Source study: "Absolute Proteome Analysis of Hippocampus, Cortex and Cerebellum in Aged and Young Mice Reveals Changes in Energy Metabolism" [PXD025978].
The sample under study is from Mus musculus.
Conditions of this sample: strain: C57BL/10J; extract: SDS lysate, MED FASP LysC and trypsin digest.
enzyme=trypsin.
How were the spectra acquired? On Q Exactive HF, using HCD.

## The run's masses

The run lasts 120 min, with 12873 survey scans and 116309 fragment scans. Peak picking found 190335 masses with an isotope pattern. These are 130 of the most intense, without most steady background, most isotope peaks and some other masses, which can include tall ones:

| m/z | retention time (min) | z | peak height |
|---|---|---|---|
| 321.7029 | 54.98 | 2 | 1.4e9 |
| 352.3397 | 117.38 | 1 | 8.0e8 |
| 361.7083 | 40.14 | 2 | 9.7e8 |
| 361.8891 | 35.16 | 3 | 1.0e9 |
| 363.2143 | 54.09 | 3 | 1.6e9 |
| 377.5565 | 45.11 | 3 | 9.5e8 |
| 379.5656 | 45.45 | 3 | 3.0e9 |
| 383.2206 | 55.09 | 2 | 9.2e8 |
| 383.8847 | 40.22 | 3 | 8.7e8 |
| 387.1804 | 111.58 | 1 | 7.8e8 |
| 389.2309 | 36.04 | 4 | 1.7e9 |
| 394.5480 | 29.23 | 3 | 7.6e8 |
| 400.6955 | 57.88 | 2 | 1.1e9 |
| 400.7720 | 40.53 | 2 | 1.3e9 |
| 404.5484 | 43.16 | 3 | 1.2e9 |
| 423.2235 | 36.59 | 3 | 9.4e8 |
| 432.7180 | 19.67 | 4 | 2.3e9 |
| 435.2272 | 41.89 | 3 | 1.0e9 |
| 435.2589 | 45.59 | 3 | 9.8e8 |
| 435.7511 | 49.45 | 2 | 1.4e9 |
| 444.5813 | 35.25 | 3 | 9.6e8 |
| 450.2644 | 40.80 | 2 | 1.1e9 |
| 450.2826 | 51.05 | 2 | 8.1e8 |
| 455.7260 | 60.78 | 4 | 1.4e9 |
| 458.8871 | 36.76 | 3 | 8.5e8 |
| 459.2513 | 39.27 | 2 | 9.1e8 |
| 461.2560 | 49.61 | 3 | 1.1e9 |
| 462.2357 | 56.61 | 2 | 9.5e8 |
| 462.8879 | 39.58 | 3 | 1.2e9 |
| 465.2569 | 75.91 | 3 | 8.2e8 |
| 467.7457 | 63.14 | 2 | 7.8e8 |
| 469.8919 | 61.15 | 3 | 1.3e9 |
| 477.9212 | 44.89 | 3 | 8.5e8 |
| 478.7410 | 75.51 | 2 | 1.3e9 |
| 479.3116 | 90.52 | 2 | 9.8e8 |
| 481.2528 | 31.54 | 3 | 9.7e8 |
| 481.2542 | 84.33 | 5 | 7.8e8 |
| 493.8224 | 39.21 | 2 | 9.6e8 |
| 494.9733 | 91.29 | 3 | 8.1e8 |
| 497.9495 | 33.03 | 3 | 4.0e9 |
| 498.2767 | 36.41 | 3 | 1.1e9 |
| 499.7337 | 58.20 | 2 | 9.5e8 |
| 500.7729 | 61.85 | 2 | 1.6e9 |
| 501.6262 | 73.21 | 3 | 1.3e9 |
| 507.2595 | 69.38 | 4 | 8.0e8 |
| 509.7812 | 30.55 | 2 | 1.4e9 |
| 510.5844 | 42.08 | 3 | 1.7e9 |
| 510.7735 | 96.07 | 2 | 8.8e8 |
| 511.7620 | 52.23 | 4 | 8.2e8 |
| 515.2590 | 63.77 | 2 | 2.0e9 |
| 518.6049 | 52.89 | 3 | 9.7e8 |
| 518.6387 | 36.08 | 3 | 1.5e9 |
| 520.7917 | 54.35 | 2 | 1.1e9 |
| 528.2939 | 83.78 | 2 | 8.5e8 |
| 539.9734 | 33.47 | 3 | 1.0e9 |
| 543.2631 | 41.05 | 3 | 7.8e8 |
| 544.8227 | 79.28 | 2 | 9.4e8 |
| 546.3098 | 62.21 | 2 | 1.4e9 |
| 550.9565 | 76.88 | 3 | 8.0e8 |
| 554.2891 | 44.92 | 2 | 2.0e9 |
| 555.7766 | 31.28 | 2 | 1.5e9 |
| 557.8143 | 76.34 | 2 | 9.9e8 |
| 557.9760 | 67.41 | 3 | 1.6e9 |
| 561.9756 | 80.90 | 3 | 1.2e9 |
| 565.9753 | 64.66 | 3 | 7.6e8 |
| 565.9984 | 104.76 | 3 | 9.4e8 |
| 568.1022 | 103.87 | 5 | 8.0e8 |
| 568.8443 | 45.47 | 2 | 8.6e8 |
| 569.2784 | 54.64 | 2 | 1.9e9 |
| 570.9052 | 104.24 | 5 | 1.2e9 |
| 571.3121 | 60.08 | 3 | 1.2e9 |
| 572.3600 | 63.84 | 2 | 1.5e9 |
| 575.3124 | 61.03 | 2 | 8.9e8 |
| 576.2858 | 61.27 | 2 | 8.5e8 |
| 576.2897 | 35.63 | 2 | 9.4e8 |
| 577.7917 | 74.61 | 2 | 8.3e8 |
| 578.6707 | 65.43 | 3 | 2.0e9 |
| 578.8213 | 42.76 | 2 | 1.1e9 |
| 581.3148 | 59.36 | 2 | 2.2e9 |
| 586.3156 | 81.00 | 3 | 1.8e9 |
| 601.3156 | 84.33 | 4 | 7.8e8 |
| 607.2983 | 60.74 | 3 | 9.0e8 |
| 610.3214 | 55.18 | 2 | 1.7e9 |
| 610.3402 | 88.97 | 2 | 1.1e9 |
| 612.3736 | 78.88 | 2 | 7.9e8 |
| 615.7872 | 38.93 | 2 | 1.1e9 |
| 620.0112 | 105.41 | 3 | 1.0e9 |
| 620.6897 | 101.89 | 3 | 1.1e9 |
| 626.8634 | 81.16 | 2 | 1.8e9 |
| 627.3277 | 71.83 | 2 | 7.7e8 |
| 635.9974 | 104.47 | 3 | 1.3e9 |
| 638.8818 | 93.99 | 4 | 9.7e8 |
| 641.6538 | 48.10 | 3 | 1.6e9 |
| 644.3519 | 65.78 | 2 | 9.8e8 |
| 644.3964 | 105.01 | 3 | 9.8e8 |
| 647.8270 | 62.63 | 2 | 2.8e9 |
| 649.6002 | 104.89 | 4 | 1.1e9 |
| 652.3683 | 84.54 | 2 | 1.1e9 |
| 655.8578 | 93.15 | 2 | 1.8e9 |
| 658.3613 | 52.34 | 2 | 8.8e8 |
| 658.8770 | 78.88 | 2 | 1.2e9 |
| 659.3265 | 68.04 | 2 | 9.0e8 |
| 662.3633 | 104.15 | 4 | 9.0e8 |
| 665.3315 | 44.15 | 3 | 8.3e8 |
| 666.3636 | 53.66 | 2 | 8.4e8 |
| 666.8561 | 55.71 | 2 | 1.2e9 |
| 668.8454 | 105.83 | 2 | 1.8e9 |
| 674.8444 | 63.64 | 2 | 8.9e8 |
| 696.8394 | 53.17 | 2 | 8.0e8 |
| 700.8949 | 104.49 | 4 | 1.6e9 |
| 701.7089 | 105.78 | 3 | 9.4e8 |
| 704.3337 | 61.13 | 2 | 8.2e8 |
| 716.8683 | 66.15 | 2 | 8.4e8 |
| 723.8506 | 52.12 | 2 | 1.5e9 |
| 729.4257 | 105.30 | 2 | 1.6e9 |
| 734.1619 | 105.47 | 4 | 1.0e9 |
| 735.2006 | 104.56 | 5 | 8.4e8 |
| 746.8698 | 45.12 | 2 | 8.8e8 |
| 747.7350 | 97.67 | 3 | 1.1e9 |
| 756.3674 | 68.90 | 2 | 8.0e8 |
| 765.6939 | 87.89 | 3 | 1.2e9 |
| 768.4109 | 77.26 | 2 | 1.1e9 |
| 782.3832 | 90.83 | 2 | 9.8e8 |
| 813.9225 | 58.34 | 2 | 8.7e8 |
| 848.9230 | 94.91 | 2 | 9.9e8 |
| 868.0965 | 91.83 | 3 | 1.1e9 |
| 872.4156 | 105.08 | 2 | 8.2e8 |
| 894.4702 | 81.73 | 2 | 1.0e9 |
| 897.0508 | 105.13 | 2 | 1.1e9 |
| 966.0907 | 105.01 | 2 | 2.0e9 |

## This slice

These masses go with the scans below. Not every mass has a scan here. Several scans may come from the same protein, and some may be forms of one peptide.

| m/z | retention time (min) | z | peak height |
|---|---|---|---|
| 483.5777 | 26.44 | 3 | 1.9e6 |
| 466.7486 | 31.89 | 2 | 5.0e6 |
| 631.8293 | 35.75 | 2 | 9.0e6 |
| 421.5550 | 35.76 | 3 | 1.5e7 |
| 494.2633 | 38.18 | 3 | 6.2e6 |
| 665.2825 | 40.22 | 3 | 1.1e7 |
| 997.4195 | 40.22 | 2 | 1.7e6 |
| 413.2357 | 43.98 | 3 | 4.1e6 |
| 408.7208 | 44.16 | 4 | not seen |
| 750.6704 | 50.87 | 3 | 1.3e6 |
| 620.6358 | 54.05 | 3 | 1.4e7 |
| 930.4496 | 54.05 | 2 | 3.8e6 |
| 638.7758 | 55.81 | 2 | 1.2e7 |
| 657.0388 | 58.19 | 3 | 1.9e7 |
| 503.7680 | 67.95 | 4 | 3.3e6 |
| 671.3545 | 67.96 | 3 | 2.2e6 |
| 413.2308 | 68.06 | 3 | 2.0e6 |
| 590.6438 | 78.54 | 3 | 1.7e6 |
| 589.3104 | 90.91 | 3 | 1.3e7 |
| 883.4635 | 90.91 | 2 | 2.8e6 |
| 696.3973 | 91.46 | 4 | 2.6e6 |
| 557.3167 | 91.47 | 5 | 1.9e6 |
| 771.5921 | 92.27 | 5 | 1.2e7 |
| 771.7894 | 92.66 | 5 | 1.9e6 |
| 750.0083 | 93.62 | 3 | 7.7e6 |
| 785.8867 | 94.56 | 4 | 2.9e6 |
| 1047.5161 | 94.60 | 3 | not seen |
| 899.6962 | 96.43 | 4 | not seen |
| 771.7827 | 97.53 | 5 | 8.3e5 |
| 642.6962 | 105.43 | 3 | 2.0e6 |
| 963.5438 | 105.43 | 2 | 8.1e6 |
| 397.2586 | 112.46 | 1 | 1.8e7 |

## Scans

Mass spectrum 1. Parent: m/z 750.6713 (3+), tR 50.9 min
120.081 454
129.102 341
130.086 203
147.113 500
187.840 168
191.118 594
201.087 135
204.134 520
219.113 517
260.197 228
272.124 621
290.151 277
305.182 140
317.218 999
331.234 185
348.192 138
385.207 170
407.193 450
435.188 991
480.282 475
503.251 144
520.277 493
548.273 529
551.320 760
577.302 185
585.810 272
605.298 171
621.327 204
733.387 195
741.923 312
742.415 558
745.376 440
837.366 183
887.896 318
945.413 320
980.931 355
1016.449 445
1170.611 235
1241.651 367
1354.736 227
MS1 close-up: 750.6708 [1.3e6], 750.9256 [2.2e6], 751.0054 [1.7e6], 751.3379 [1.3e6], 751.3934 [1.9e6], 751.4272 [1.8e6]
Assignment: AFAADTGMNRSQSEYCNVGTK (0.90)
Marked peaks: imm(F) at 120.081; y1-H2O at 129.102; y1-NH3 at 130.086; y1 at 147.113; a2 at 191.118; b2 at 219.113; b3 at 290.151; y3 at 305.182; y15++ at 837.366; y16++ at 887.896; y17++ at 945.413; y18++ at 980.931; y19++ at 1016.449
Probable co-eluting peptide: QLQARTTELEALK (2+), giving y2 at 260.197; y3 at 331.234; b10 at 1170.611; b11 at 1241.651; b12 at 1354.736

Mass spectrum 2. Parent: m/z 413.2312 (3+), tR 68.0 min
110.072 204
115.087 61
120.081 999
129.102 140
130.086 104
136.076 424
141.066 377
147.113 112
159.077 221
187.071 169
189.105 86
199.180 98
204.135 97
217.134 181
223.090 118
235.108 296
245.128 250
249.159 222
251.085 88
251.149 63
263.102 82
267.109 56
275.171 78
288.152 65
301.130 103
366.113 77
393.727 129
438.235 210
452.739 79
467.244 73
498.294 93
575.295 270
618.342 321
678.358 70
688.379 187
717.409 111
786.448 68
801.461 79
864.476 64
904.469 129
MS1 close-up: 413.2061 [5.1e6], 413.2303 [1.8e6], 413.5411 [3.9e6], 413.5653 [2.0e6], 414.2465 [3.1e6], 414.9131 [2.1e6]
Assignment: YLPFVPSRMK (0.90)
Marked peaks: imm(F) at 120.081; y1-H2O at 129.102; y1-NH3 at 130.086; imm(Y) at 136.076; y1 at 147.113; a2 at 249.159; y5 at 618.342; b6 at 717.409; y7 at 864.476

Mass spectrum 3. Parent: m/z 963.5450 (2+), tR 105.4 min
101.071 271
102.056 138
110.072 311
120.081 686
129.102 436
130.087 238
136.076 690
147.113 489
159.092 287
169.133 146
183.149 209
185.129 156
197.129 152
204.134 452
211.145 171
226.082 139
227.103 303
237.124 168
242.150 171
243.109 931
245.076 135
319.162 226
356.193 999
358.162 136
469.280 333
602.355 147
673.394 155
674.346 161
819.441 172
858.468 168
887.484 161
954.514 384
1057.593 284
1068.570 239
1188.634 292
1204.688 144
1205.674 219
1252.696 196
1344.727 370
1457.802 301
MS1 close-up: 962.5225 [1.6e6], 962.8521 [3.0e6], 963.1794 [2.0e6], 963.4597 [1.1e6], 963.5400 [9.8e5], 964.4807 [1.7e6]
Assignment: NQLILGVMGIDVALNDIK (0.99)
Marked peaks: imm(Q) at 101.071; y1-H2O at 129.102; y1-NH3 at 130.087; y1 at 147.113; AL internal at 185.129; b2-NH3 at 226.082; QL internal at 242.150; b2 at 243.109; b3 at 356.193; b4 at 469.280; y5 at 602.355; y6 at 673.394; y8 at 887.484; y10 at 1057.593; y11 at 1188.634; y13 at 1344.727; y14 at 1457.802

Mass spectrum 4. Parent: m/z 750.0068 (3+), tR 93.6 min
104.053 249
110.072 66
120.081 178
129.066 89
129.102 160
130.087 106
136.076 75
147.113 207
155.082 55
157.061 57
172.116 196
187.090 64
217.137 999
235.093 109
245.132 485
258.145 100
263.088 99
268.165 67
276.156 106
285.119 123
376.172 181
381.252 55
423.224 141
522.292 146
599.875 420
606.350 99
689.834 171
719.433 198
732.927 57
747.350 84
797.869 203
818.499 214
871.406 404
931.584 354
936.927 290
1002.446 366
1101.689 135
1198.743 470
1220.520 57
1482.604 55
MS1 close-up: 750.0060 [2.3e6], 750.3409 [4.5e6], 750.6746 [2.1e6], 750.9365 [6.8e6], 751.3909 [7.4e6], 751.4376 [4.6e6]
Assignment: MIMMFTDGGEDRVQDVFEK (0.99)
Marked peaks: imm(M) at 104.053; imm(F) at 120.081; y1-H2O at 129.102; y1-NH3 at 130.087; y1 at 147.113; a2 at 217.137; MM-CO internal at 235.093; b2 at 245.132; y2-H2O at 258.145; MM internal at 263.088; y2 at 276.156; b3 at 376.172; y3 at 423.224; y4 at 522.292; y12++ at 689.834; y13++ at 747.350; y14++ at 797.869; y15++ at 871.406; y16++ at 936.927; y17++ at 1002.446

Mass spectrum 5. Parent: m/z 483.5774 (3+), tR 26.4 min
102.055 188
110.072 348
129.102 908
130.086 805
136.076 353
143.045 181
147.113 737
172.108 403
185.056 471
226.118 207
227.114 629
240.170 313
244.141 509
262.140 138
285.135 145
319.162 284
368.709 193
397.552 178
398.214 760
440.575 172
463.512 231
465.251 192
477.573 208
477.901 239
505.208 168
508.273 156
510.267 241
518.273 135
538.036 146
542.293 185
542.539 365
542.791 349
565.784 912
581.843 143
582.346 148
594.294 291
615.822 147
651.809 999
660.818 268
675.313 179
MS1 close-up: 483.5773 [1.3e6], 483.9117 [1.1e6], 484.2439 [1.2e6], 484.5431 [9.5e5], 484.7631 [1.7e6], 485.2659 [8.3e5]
Assignment: EEIRRSMIDGDK (0.90)
Marked peaks: a1 at 102.055; y1-H2O at 129.102; y1-NH3 at 130.086; y1 at 147.113; y2 at 262.140; y3 at 319.162; y10+++ at 397.552; precursor-H2O+++ at 477.573; precursor-NH3+++ at 477.901; b8++ at 508.273; b4-H2O at 510.267; b9++ at 565.784; b10++ at 594.294; b11++ at 651.809

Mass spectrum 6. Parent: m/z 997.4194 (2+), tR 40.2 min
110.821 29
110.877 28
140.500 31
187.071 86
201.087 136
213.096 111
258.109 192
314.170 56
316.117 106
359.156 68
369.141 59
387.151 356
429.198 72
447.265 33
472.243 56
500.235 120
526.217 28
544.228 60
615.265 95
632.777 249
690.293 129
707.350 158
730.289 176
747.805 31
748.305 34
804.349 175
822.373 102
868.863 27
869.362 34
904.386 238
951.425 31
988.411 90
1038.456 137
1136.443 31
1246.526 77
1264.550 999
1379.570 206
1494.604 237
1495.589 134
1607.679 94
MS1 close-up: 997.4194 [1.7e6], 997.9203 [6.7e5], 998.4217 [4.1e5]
Assignment: ADAELDDPESEDMERGSK (0.99)
Marked peaks: b2 at 187.071; AE internal at 201.087; b3 at 258.109; AEL internal at 314.170; DAE internal at 316.117; a4 at 359.156; b4-H2O at 369.141; b4 at 387.151; DAEL internal at 429.198; y4 at 447.265; a5 at 472.243; b5 at 500.235; b6 at 615.265; y11++ at 632.777; y12++ at 690.293; y6 at 707.350; b7 at 730.289; y13++ at 747.805; y13++ iso1 at 748.305; y14++ at 804.349; y7 at 822.373; y15++ at 868.863; y15++ iso1 at 869.362; y16++ at 904.386; y8 at 951.425; precursor-H2O++ at 988.411; y9 at 1038.456; y11-H2O at 1246.526; y11 at 1264.550; y12 at 1379.570; y13 at 1494.604; y14 at 1607.679

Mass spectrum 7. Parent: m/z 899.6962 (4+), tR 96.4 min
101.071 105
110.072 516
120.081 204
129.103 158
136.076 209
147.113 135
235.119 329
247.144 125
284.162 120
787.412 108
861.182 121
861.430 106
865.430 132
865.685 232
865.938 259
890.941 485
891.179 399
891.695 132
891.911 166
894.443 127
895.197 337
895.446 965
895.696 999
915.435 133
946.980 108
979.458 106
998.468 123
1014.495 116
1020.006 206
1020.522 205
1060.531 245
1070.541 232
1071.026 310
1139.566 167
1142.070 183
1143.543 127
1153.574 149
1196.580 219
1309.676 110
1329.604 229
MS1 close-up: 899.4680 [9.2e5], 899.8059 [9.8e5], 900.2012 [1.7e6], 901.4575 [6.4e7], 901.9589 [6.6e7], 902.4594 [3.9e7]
Assignment: HPNGTQETILLNHTFN[Deamidated]ETQIEWFRAGSALNR (0.20) / HPN[Deamidated]GTQETILLNHTFNETQIEWFRAGSALNR (0.15) / HPNGTQETILLNHTFNETQIEWFRAGSALN[Deamidated]R (0.10) / HPNGTQETILLN[Deamidated]HTFNETQIEWFRAGSALNR (0.05)
Marked peaks (top candidate): imm(Q) at 101.071; imm(H) at 110.072; imm(F) at 120.081; b2 at 235.119; y30++++ at 865.430; y30++++ iso1 at 865.685; y30++++ iso2 at 865.938; precursor-H2O++++ at 895.197; precursor-NH3++++ at 895.446; precursor-NH3++++ iso1 at 895.696; y16++ at 946.980; y18++ at 1071.026; y19++ at 1139.566; y30+++ at 1153.574; y20++ at 1196.580; y22++ at 1309.676

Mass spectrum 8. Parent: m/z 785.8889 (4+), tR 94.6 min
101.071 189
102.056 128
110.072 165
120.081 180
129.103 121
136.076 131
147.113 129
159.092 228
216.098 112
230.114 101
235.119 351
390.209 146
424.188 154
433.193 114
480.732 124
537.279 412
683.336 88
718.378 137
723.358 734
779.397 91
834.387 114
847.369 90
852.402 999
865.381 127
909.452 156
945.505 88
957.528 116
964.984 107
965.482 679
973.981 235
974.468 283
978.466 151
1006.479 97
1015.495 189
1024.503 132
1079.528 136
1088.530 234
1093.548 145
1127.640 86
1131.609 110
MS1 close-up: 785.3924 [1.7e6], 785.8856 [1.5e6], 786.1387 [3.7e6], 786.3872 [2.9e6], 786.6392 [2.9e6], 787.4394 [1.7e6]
Assignment: HPNGTQETILLNHTFNETQIEWFRAGS (0.90)
Marked peaks: imm(Q) at 101.071; imm(E) at 102.056; imm(H) at 110.072; imm(F) at 120.081; imm(W) at 159.092; y3-H2O at 216.098; TQ internal at 230.114; b2 at 235.119; y4 at 390.209; b8-H2O++ at 424.188; b8++ at 433.193; b9-H2O++ at 480.732; y5 at 537.279; b18+++ at 683.336; y6 at 723.358; y7-H2O at 834.387; b8-H2O at 847.369; y7 at 852.402; b8 at 865.381; b16++ at 909.452; y8 at 965.482; b17++ at 973.981; b9 at 978.466; b18-H2O++ at 1015.495; b18++ at 1024.503; b19-H2O++ at 1079.528; b19++ at 1088.530; y9 at 1093.548

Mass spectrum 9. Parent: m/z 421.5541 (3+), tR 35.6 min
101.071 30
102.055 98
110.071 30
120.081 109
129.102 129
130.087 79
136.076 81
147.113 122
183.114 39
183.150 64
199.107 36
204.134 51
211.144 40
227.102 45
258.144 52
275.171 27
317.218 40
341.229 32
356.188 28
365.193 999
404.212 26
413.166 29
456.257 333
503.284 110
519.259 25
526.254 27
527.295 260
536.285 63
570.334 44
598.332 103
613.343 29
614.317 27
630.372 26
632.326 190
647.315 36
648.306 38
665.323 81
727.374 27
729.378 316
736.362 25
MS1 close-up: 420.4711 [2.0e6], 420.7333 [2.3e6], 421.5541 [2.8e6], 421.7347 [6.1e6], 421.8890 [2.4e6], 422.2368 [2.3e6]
Assignment: RLADAAENFQK (0.99)
Marked peaks: imm(Q) at 101.071; imm(E) at 102.055; imm(F) at 120.081; y1-H2O at 129.102; y1-NH3 at 130.087; y1 at 147.113; y2-NH3 at 258.144; y2 at 275.171; b3 at 341.229; b4 at 456.257; y4-NH3 at 519.259; b5 at 527.295; y4 at 536.285; a6 at 570.334; b6 at 598.332; y5-H2O at 647.315; y5-NH3 at 648.306; y5 at 665.323; b7 at 727.374; y6 at 736.362
Probable co-eluting peptide: LPEGELGK (2+), giving y2 at 204.134; b2 at 211.144; y3 at 317.218; y5 at 503.284; b5 at 526.254; y6 at 632.326; y7 at 729.378

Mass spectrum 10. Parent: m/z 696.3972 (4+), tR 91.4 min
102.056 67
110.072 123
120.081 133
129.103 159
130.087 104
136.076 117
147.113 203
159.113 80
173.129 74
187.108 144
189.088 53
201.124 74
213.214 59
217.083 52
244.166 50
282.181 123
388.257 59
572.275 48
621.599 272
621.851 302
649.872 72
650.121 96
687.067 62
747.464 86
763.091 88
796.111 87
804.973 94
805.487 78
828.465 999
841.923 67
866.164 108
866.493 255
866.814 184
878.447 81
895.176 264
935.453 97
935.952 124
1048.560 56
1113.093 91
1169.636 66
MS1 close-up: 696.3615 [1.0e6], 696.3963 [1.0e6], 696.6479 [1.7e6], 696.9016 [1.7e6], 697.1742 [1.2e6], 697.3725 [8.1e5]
Assignment: VSLPVNDRGHVDIALARPLIEEAGLK (0.90)
Marked peaks: imm(E) at 102.056; imm(H) at 110.072; y1-H2O at 129.103; y1-NH3 at 130.087; y1 at 147.113; y3++ at 159.113; SL-CO internal at 173.129; b2 at 187.108; SL internal at 201.124; b3-H2O at 282.181; y4 at 388.257; y23++++ at 621.599; y23++++ iso1 at 621.851; y24++++ at 649.872; y24++++ iso1 at 650.121; y14++ at 747.464; y21+++ at 763.091; y22+++ at 796.111; y15++ at 804.973; y23+++ at 828.465; y24+++ at 866.164; y24+++ iso1 at 866.493; y25+++ at 895.176

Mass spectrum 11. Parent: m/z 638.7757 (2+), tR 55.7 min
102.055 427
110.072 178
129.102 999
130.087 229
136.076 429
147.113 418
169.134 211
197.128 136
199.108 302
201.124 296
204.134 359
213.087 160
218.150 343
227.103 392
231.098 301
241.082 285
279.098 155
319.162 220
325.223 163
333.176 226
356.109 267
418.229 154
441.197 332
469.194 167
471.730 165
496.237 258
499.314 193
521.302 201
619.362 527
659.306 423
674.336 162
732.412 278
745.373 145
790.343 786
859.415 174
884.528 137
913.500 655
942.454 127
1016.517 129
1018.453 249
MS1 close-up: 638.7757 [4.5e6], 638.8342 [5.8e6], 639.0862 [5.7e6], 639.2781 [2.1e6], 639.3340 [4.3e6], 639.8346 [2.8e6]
Assignment: EEDIMYYDAK (0.99)
Marked peaks: a1 at 102.055; y1-H2O at 129.102; y1-NH3 at 130.087; imm(Y) at 136.076; y1 at 147.113; y2-NH3 at 201.124; y2 at 218.150; a2 at 231.098; b2-H2O at 241.082; YD internal at 279.098; y3 at 333.176; b3-H2O at 356.109; b4-H2O at 469.194; y4 at 496.237; y5 at 659.306; y6 at 790.343; y8 at 1018.453

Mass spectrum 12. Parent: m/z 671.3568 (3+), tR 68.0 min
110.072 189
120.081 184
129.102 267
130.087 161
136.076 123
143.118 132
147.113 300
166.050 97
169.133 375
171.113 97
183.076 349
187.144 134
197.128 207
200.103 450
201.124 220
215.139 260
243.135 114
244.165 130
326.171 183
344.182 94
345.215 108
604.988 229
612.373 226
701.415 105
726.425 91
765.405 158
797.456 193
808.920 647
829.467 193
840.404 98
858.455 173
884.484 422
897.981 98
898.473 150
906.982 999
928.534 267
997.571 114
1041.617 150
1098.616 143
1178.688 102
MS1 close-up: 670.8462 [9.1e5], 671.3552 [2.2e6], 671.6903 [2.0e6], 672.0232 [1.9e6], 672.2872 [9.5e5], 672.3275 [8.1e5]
Assignment: AQPVSCFTHLVQANVRNK (0.99)
Marked peaks: imm(H) at 110.072; imm(F) at 120.081; y1-H2O at 129.102; y1-NH3 at 130.087; y1 at 147.113; PV-CO internal at 169.133; b2-NH3 at 183.076; PV internal at 197.128; b2 at 200.103; y16+++ at 604.988; y13++ at 765.405; y14++ at 808.920; y7 at 829.467; y15++ at 858.455; y16-H2O++ at 897.981; y16-NH3++ at 898.473; y16++ at 906.982; y8 at 928.534; y9 at 1041.617

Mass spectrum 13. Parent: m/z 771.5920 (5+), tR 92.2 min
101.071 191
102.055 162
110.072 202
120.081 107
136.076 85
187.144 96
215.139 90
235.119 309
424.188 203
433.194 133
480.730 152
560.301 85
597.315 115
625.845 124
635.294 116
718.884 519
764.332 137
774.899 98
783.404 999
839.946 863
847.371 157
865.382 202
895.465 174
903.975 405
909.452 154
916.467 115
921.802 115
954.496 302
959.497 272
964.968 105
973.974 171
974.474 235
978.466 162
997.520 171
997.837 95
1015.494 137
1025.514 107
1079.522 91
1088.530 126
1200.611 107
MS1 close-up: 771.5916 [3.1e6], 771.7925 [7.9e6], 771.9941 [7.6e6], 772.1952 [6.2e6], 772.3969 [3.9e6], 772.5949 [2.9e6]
Compared with scan 8, the neutral mass is about 713.40 Da heavier. The peaks in common include that scan's b2, b8, b8++, b9, b16++, b17++ and b19++.
Assignment: HPNGTQETILLNHTFNETQIEWFRAGSALNRMK (0.90)
Marked peaks: imm(Q) at 101.071; imm(E) at 102.055; imm(H) at 110.072; imm(F) at 120.081; TI-CO internal at 187.144; TI internal at 215.139; b2 at 235.119; b8-H2O++ at 424.188; b8++ at 433.194; b9-H2O++ at 480.730; y14+++ at 560.301; y11++ at 625.845; b6 at 635.294; y12++ at 718.884; b7 at 764.332; y13-NH3++ at 774.899; y13++ at 783.404; y14++ at 839.946; b8-H2O at 847.371; b8 at 865.382; y15-NH3++ at 895.465; y15++ at 903.975; b16++ at 909.452; y23+++ at 921.802; y16++ at 954.496; y24+++ at 959.497; b17-H2O++ at 964.968; b17++ at 973.974; b17++ iso1 at 974.474; b9 at 978.466; b18-H2O++ at 1015.494; b19-H2O++ at 1079.522; b19++ at 1088.530

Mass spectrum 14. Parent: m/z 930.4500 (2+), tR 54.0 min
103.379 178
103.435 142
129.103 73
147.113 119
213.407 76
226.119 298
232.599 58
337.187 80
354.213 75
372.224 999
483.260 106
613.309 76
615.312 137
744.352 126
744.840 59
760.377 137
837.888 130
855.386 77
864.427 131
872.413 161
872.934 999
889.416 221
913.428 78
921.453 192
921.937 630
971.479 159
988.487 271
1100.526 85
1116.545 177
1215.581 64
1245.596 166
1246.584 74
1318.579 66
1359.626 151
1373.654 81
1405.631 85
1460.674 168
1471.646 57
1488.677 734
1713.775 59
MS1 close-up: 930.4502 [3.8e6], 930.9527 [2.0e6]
Assignment: DNRNLFEVQENEPQK (0.99)
Marked peaks: y1-H2O at 129.103; y1 at 147.113; PQ internal at 226.119; y3-H2O at 354.213; y3 at 372.224; y4-H2O at 483.260; b5 at 613.309; y5 at 615.312; y6 at 744.352; b12++ at 744.840; b6 at 760.377; y7-NH3 at 855.386; y14-NH3++ at 864.427; y7 at 872.413; y14++ at 872.934; b7 at 889.416; precursor-H2O++ at 921.453; precursor-NH3++ at 921.937; y8 at 971.479; b8 at 988.487; y9 at 1100.526; b9 at 1116.545; b10 at 1245.596; b11 at 1359.626; a12 at 1460.674; b12-NH3 at 1471.646; b12 at 1488.677; b14 at 1713.775

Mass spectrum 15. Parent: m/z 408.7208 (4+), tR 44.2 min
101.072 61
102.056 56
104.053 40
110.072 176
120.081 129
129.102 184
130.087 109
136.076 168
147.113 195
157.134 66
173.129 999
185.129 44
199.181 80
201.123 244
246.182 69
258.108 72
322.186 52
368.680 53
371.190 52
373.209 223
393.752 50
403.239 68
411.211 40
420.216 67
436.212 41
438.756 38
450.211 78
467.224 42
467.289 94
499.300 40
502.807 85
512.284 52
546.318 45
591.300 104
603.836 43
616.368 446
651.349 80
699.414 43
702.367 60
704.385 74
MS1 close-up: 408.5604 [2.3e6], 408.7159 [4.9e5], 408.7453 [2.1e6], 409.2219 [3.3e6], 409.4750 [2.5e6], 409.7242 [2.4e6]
Assignment: no reliable match

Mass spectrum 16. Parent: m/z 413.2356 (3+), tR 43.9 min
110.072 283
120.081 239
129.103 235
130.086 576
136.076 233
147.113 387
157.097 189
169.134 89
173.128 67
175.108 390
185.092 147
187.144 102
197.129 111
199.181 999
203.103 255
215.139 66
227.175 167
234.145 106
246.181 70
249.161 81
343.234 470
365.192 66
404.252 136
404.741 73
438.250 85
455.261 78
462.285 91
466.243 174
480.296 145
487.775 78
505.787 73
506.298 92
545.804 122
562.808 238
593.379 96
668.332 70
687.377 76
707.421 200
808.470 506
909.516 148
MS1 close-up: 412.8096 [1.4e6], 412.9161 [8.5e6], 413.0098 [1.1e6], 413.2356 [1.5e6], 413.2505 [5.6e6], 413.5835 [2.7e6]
Assignment: LSRVSSGFGLSK (0.90)
Marked peaks: imm(F) at 120.081; y1-H2O at 129.103; y1-NH3 at 130.086; y1 at 147.113; a2 at 173.128; y2 at 234.145; y4 at 404.252; y11++ at 562.808; b7 at 687.377
Probable co-eluting peptide: IITTTNLHPVK (3+), giving b2 at 227.175; y2 at 246.181; y3 at 343.234; y4 at 480.296; y5 at 593.379; y6 at 707.421; y7 at 808.470; y8 at 909.516

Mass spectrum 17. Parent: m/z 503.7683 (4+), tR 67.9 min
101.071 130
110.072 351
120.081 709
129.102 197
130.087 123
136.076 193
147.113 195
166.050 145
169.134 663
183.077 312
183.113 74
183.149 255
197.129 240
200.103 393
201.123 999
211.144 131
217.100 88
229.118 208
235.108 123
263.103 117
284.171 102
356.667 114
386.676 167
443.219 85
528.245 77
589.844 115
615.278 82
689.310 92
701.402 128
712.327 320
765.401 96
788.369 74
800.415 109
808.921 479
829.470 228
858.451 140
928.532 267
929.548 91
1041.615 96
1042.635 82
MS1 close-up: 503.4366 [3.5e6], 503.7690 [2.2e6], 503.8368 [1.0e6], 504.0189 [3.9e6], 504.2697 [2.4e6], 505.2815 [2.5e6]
Same neutral mass as scan 12, at another charge and at about the same time. Shared peaks include scan 12's b2, y1, y7, y8, y9, y13++, y14++ and y15++.
Assignment: AQPVSCFTHLVQANVRNK (0.99)
Marked peaks: imm(Q) at 101.071; imm(H) at 110.072; imm(F) at 120.081; y1-H2O at 129.102; y1-NH3 at 130.087; y1 at 147.113; PV-CO internal at 169.134; b2-NH3 at 183.077; PV internal at 197.129; b2 at 200.103; y10++ at 589.844; y6 at 701.402; y13++ at 765.401; y14-NH3++ at 800.415; y14++ at 808.921; y7 at 829.470; y15++ at 858.451; y8 at 928.532; y9 at 1041.615

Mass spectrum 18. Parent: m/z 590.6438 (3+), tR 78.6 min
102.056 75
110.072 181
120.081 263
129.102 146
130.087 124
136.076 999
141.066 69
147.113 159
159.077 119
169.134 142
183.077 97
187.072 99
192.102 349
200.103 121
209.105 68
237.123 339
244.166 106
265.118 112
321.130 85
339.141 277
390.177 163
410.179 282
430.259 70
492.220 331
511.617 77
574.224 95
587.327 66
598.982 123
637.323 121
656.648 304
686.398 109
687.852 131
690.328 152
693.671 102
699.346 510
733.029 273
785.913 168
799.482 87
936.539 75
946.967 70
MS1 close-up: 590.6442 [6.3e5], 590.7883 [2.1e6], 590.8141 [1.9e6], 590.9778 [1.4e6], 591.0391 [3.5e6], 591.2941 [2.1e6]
Against scan 17, this peptide measures about 242.13 Da lighter. The peaks in common include scan 17's b2. Moved by the same mass, divided by the ion's charge: that scan's y7 to 587.327 (y5 here), y8 to 686.398 (y6 here), y9 to 799.482 (y7 here), y14++ to 687.852 (y12++ here).
Assignment: AQPVSCFTHLVQANVR (0.90)
Marked peaks: imm(H) at 110.072; imm(F) at 120.081; b2-NH3 at 183.077; b2 at 200.103; y5 at 587.327; y6 at 686.398; y12++ at 687.852; y14++ at 785.913; y7 at 799.482; y8 at 936.539

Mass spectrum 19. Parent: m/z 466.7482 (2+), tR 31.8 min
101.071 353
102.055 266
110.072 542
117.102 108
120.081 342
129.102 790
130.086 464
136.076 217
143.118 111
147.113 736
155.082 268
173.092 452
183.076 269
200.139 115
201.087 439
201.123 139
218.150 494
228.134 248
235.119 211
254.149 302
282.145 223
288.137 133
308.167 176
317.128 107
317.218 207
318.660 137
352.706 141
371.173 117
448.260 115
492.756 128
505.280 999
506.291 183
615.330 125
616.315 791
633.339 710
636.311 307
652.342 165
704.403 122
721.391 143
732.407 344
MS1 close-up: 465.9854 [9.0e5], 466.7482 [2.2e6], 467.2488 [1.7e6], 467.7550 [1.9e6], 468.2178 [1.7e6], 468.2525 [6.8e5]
Assignment: EAVQGMVAK (0.99)
Marked peaks: imm(Q) at 101.071; a1 at 102.055; y1-H2O at 129.102; y1-NH3 at 130.086; y1 at 147.113; a2 at 173.092; b2-H2O at 183.076; y2-H2O at 200.139; b2 at 201.087; y2-NH3 at 201.123; y2 at 218.150; VQ internal at 228.134; b3-H2O at 282.145; GMV internal at 288.137; QGM internal at 317.128; y3 at 317.218; y4 at 448.260; y5 at 505.280; y6-NH3 at 616.315; y6 at 633.339; y7 at 732.407

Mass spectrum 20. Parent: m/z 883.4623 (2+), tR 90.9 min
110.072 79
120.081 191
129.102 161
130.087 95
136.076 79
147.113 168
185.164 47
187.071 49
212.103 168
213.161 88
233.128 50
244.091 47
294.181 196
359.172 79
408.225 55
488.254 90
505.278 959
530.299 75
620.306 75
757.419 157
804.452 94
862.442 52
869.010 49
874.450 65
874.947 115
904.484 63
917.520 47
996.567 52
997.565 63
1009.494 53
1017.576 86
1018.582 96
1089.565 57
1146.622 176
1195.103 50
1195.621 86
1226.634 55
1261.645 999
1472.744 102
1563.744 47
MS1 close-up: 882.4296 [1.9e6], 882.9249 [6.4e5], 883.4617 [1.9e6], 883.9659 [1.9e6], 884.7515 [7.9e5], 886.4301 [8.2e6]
Assignment: TSALRLDFIEDPNFK (0.99)
Marked peaks: imm(F) at 120.081; y1-H2O at 129.102; y1-NH3 at 130.087; y1 at 147.113; PN internal at 212.103; y2 at 294.181; PNF internal at 359.172; y3 at 408.225; y4-NH3 at 488.254; y4 at 505.278; y5 at 620.306; b7 at 757.419; y7 at 862.442; precursor-H2O++ at 874.450; precursor-NH3++ at 874.947; b8 at 904.484; y8 at 1009.494; b9 at 1017.576; b9 iso1 at 1018.582; b10 at 1146.622; b11 at 1261.645; b13 at 1472.744

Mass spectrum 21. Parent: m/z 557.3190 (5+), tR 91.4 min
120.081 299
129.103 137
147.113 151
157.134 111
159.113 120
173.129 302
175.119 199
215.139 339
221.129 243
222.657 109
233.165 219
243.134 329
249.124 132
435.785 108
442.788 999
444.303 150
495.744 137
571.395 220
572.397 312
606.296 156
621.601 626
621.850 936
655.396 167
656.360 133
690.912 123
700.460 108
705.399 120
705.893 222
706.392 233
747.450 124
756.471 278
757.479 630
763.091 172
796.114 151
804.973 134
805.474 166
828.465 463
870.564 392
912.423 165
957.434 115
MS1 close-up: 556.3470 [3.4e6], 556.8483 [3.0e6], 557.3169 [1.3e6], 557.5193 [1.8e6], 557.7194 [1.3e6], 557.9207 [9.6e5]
The same neutral mass as scan 10, at another charge and at about the same time. Shared peaks include scan 10's y1, y3++, y14++, y15++, y21+++, y22+++ and y23+++.
Assignment: VSLPVNDRGHVDIALARPLIEEAGLK (0.90)
Marked peaks: y1-H2O at 129.103; y1 at 147.113; y3++ at 159.113; y12++ at 655.396; y13++ at 690.912; y14++ at 747.450; y21+++ at 763.091; y22+++ at 796.114; y15++ at 804.973; y15++ iso1 at 805.474; y23+++ at 828.465

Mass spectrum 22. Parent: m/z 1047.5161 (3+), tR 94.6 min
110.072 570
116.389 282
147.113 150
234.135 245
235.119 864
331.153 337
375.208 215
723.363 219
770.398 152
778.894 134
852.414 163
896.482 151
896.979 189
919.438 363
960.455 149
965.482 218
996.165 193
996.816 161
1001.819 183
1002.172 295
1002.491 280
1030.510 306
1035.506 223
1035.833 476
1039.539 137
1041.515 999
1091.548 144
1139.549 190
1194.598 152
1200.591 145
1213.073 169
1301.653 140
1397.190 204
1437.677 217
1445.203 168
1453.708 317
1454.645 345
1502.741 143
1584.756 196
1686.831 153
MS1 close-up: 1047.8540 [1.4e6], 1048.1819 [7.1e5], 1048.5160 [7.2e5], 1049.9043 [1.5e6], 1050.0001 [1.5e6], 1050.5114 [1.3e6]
The same neutral mass as scan 8, at another charge and at about the same time. Recurring here: that scan's b2, y6 and y8.
Assignment: HPNGTQETILLNHTFNETQIEWFRAGS (0.90)
Marked peaks: imm(H) at 110.072; b2 at 235.119; b3-H2O at 331.153; y6 at 723.363; b14++ at 778.894; b9-H2O at 960.455; y8 at 965.482; y26+++ at 1001.819; precursor-H2O+++ at 1041.515; b10 at 1091.548; y10 at 1194.598; b21-H2O++ at 1200.591; b12-NH3 at 1301.653; y12 at 1437.677; b24-H2O++ at 1445.203; y25++ at 1453.708; y13 at 1584.756; b15-NH3 at 1686.831

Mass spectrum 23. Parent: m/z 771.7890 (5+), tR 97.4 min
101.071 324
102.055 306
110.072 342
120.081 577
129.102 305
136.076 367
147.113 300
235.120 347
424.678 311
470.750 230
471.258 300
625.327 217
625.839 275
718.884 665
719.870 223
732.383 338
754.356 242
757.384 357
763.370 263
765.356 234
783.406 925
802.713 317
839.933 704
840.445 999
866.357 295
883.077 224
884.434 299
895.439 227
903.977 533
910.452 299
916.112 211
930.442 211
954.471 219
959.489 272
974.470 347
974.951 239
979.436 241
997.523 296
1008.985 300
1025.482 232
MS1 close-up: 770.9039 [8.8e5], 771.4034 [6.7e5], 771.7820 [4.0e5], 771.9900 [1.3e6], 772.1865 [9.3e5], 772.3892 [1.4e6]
Compared with scan 13, the neutral mass is about 0.98 Da heavier. Recurring here: scan 13's b2, y11++, y12++, y13++, y14++, y15++ and y24+++. Moved by the same mass, divided by the ion's charge: that scan's b8 to 866.357, b9 to 979.436, b17++ to 974.470.
Assignment: HPN[Deamidated]GTQETILLNHTFNETQIEWFRAGSALNRMK (0.75)
Marked peaks: imm(Q) at 101.071; imm(E) at 102.055; imm(H) at 110.072; imm(F) at 120.081; y1-H2O at 129.102; y1 at 147.113; b2 at 235.120; b8-H2O++ at 424.678; y11++ at 625.839; y12++ at 718.884; b13-H2O++ at 719.870; y13++ at 783.406; y14++ at 839.933; b8 at 866.357; y15++ at 903.977; y24+++ at 959.489; b17++ at 974.470; b9 at 979.436

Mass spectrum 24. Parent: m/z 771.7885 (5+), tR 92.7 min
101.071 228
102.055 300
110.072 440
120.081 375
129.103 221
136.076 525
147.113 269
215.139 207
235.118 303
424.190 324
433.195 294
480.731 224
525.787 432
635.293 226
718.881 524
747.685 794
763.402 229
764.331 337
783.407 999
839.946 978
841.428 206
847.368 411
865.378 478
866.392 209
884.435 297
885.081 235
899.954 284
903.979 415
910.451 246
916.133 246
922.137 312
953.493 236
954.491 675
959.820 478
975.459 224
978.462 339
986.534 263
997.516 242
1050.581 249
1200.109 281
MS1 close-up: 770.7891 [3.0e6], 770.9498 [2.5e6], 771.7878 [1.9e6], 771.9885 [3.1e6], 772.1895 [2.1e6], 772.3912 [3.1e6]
Relative to scan 13, the neutral mass is about 0.98 Da heavier. The peaks in common include scan 13's b8, b8++, b9, y12++, y13++, y14++, y15++ and y16++. Shifted by that mass, divided by the ion's charge: scan 13's y23+++ to 922.137, y24+++ to 959.820.
Assignment: HPNGTQETILLN[Deamidated]HTFNETQIEWFRAGSALNRMK (0.60) / HPNGTQETILLNHTFNETQIEWFRAGSALNRMK at M+1 (0.15) / HPNGTQETILLNHTFN[Deamidated]ETQIEWFRAGSALNRMK (0.10)
Marked peaks (top candidate): imm(Q) at 101.071; imm(E) at 102.055; imm(H) at 110.072; imm(F) at 120.081; y1-H2O at 129.103; y1 at 147.113; TI internal at 215.139; b2 at 235.118; b8-H2O++ at 424.190; b8++ at 433.195; b9-H2O++ at 480.731; b6 at 635.293; y12++ at 718.881; b7 at 764.331; y13++ at 783.407; y14++ at 839.946; b8-H2O at 847.368; b8 at 865.378; y22+++ at 884.435; y15++ at 903.979; y23+++ at 922.137; y16++ at 954.491; y24+++ at 959.820; b9 at 978.462; y25+++ at 997.516; y20++ at 1200.109

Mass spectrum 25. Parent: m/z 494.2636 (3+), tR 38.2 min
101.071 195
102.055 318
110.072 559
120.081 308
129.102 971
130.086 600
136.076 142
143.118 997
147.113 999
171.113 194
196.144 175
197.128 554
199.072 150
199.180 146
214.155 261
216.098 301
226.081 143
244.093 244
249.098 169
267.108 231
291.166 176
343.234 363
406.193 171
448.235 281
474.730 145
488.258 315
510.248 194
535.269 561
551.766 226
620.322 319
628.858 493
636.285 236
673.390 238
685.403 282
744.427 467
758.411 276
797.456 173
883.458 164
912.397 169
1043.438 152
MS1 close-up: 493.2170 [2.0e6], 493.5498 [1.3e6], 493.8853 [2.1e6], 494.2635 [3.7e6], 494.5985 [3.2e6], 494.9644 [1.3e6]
Assignment: QLGISSHENATPVK (0.90)
Marked peaks: a1 at 101.071; imm(E) at 102.055; imm(H) at 110.072; y1-H2O at 129.102; y1-NH3 at 130.086; y1 at 147.113; a2 at 214.155; y3 at 343.234; y8++ at 448.235; b9-H2O++ at 474.730; precursor-H2O+++ at 488.258; b10-H2O++ at 510.248; y10++ at 535.269; y12++ at 620.322; y7 at 758.411

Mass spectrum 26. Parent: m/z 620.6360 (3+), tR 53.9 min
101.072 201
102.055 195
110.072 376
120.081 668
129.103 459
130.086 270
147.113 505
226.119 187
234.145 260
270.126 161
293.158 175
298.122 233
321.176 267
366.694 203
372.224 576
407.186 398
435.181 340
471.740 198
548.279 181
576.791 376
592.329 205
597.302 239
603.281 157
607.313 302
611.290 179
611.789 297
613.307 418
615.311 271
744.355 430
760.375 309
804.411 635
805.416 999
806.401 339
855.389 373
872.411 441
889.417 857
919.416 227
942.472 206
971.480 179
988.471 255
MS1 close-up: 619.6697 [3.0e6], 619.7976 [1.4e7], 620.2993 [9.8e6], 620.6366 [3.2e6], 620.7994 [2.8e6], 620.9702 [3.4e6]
The same neutral mass as scan 14, in a different charge state and at about the same time. Recurring here: scan 14's b6, b7, y1, y3, y5, y6, y7 and y8.
Assignment: DNRNLFEVQENEPQK (0.99)
Marked peaks: imm(Q) at 101.072; imm(E) at 102.055; imm(F) at 120.081; y1-H2O at 129.103; y1-NH3 at 130.086; y1 at 147.113; PQ internal at 226.119; y3 at 372.224; y5-H2O at 597.302; b5 at 613.307; y5 at 615.311; y6 at 744.355; b6 at 760.375; y7-NH3 at 855.389; y7 at 872.411; b7 at 889.417; y8 at 971.480

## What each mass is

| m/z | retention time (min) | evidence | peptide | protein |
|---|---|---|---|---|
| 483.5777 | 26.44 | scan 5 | EEIRRSMIDGDK | Cacna2d2 |
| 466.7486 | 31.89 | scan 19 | EAVQGMVAK | Cacna2d2 |
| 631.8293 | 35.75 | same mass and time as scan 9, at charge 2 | RLADAAENFQK | Cacna2d2 |
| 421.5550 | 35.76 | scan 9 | RLADAAENFQK | Cacna2d2 |
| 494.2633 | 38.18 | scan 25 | QLGISSHENATPVK | Wdfy3 |
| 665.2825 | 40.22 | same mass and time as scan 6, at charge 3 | ADAELDDPESEDMERGSK | Cacna2d2 |
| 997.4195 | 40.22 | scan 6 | ADAELDDPESEDMERGSK | Cacna2d2 |
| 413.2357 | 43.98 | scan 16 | LSRVSSGFGLSK | Wdfy3 |
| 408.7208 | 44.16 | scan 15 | unknown | - |
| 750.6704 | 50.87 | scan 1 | AFAADTGMNRSQSEYCNVGTK | Wdfy3 |
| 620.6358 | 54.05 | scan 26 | DNRNLFEVQENEPQK | Cacna2d2 |
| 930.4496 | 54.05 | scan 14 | DNRNLFEVQENEPQK | Cacna2d2 |
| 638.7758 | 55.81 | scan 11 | EEDIMYYDAK | Cacna2d2 |
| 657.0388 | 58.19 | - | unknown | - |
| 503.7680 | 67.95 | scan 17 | AQPVSCFTHLVQANVRNK | Cacna2d2 |
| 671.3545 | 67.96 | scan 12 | AQPVSCFTHLVQANVRNK | Cacna2d2 |
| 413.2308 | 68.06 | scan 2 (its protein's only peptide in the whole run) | YLPFVPSRMK | Fmod (rests on one peptide) |
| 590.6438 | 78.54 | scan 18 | AQPVSCFTHLVQANVR | Cacna2d2 |
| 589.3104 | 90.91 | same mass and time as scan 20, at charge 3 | TSALRLDFIEDPNFK | Cacna2d2 |
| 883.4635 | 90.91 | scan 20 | TSALRLDFIEDPNFK | Cacna2d2 |
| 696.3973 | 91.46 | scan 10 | VSLPVNDRGHVDIALARPLIEEAGLK | Wdfy3 |
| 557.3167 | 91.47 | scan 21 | VSLPVNDRGHVDIALARPLIEEAGLK | Wdfy3 |
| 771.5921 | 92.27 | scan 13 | HPNGTQETILLNHTFNETQIEWFRAGSALNRMK | Aco2 |
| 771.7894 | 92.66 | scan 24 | HPNGTQETILLN[Deamidated]HTFNETQIEWFRAGSALNRMK (modification uncertain) | Aco2 |
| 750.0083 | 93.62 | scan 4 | MIMMFTDGGEDRVQDVFEK | Cacna2d2 |
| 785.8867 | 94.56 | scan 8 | HPNGTQETILLNHTFNETQIEWFRAGS | Aco2 |
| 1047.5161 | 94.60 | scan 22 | HPNGTQETILLNHTFNETQIEWFRAGS | Aco2 |
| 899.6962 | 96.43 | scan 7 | HPNGTQETILLNHTFN[Deamidated]ETQIEWFRAGSALNR (only a guess) | Aco2, if the peptide is right |
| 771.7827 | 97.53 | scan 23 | HPN[Deamidated]GTQETILLNHTFNETQIEWFRAGSALNRMK (uncertain) | Aco2, if the peptide is right |
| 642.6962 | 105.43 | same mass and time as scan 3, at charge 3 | NQLILGVMGIDVALNDIK | Cacna2d2 |
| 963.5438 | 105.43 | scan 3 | NQLILGVMGIDVALNDIK | Cacna2d2 |
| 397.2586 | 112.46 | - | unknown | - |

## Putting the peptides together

- Scans 1, 10, 16, 21 and 25: 4 peptides of WD repeat and FYVE domain-containing protein 3 (Wdfy3, Q6VNB8). These scans cover residues 1354-1367, 1930-1950, 2220-2245 and 2272-2283 of its 3508 residues.
- Scans 3, 4, 5, 6, 9, 11, 12, 14, 17, 18, 19, 20 and 26: 11 peptides of Voltage-dependent calcium channel subunit alpha-2/delta-2 (Cacna2d2, Q6PHS9). These scans cover residues 103-117, 139-149, 159-201, 339-356, 361-369, 398-416, 521-538 and 593-604 of its 1154 residues.
- Scans 8, 13, 22 and 24: 2 peptides of Aconitate hydratase, mitochondrial (Aco2, Q99KI0). These scans cover residues 744-776 of its 780 residues. Scans 7 and 23 may belong here too.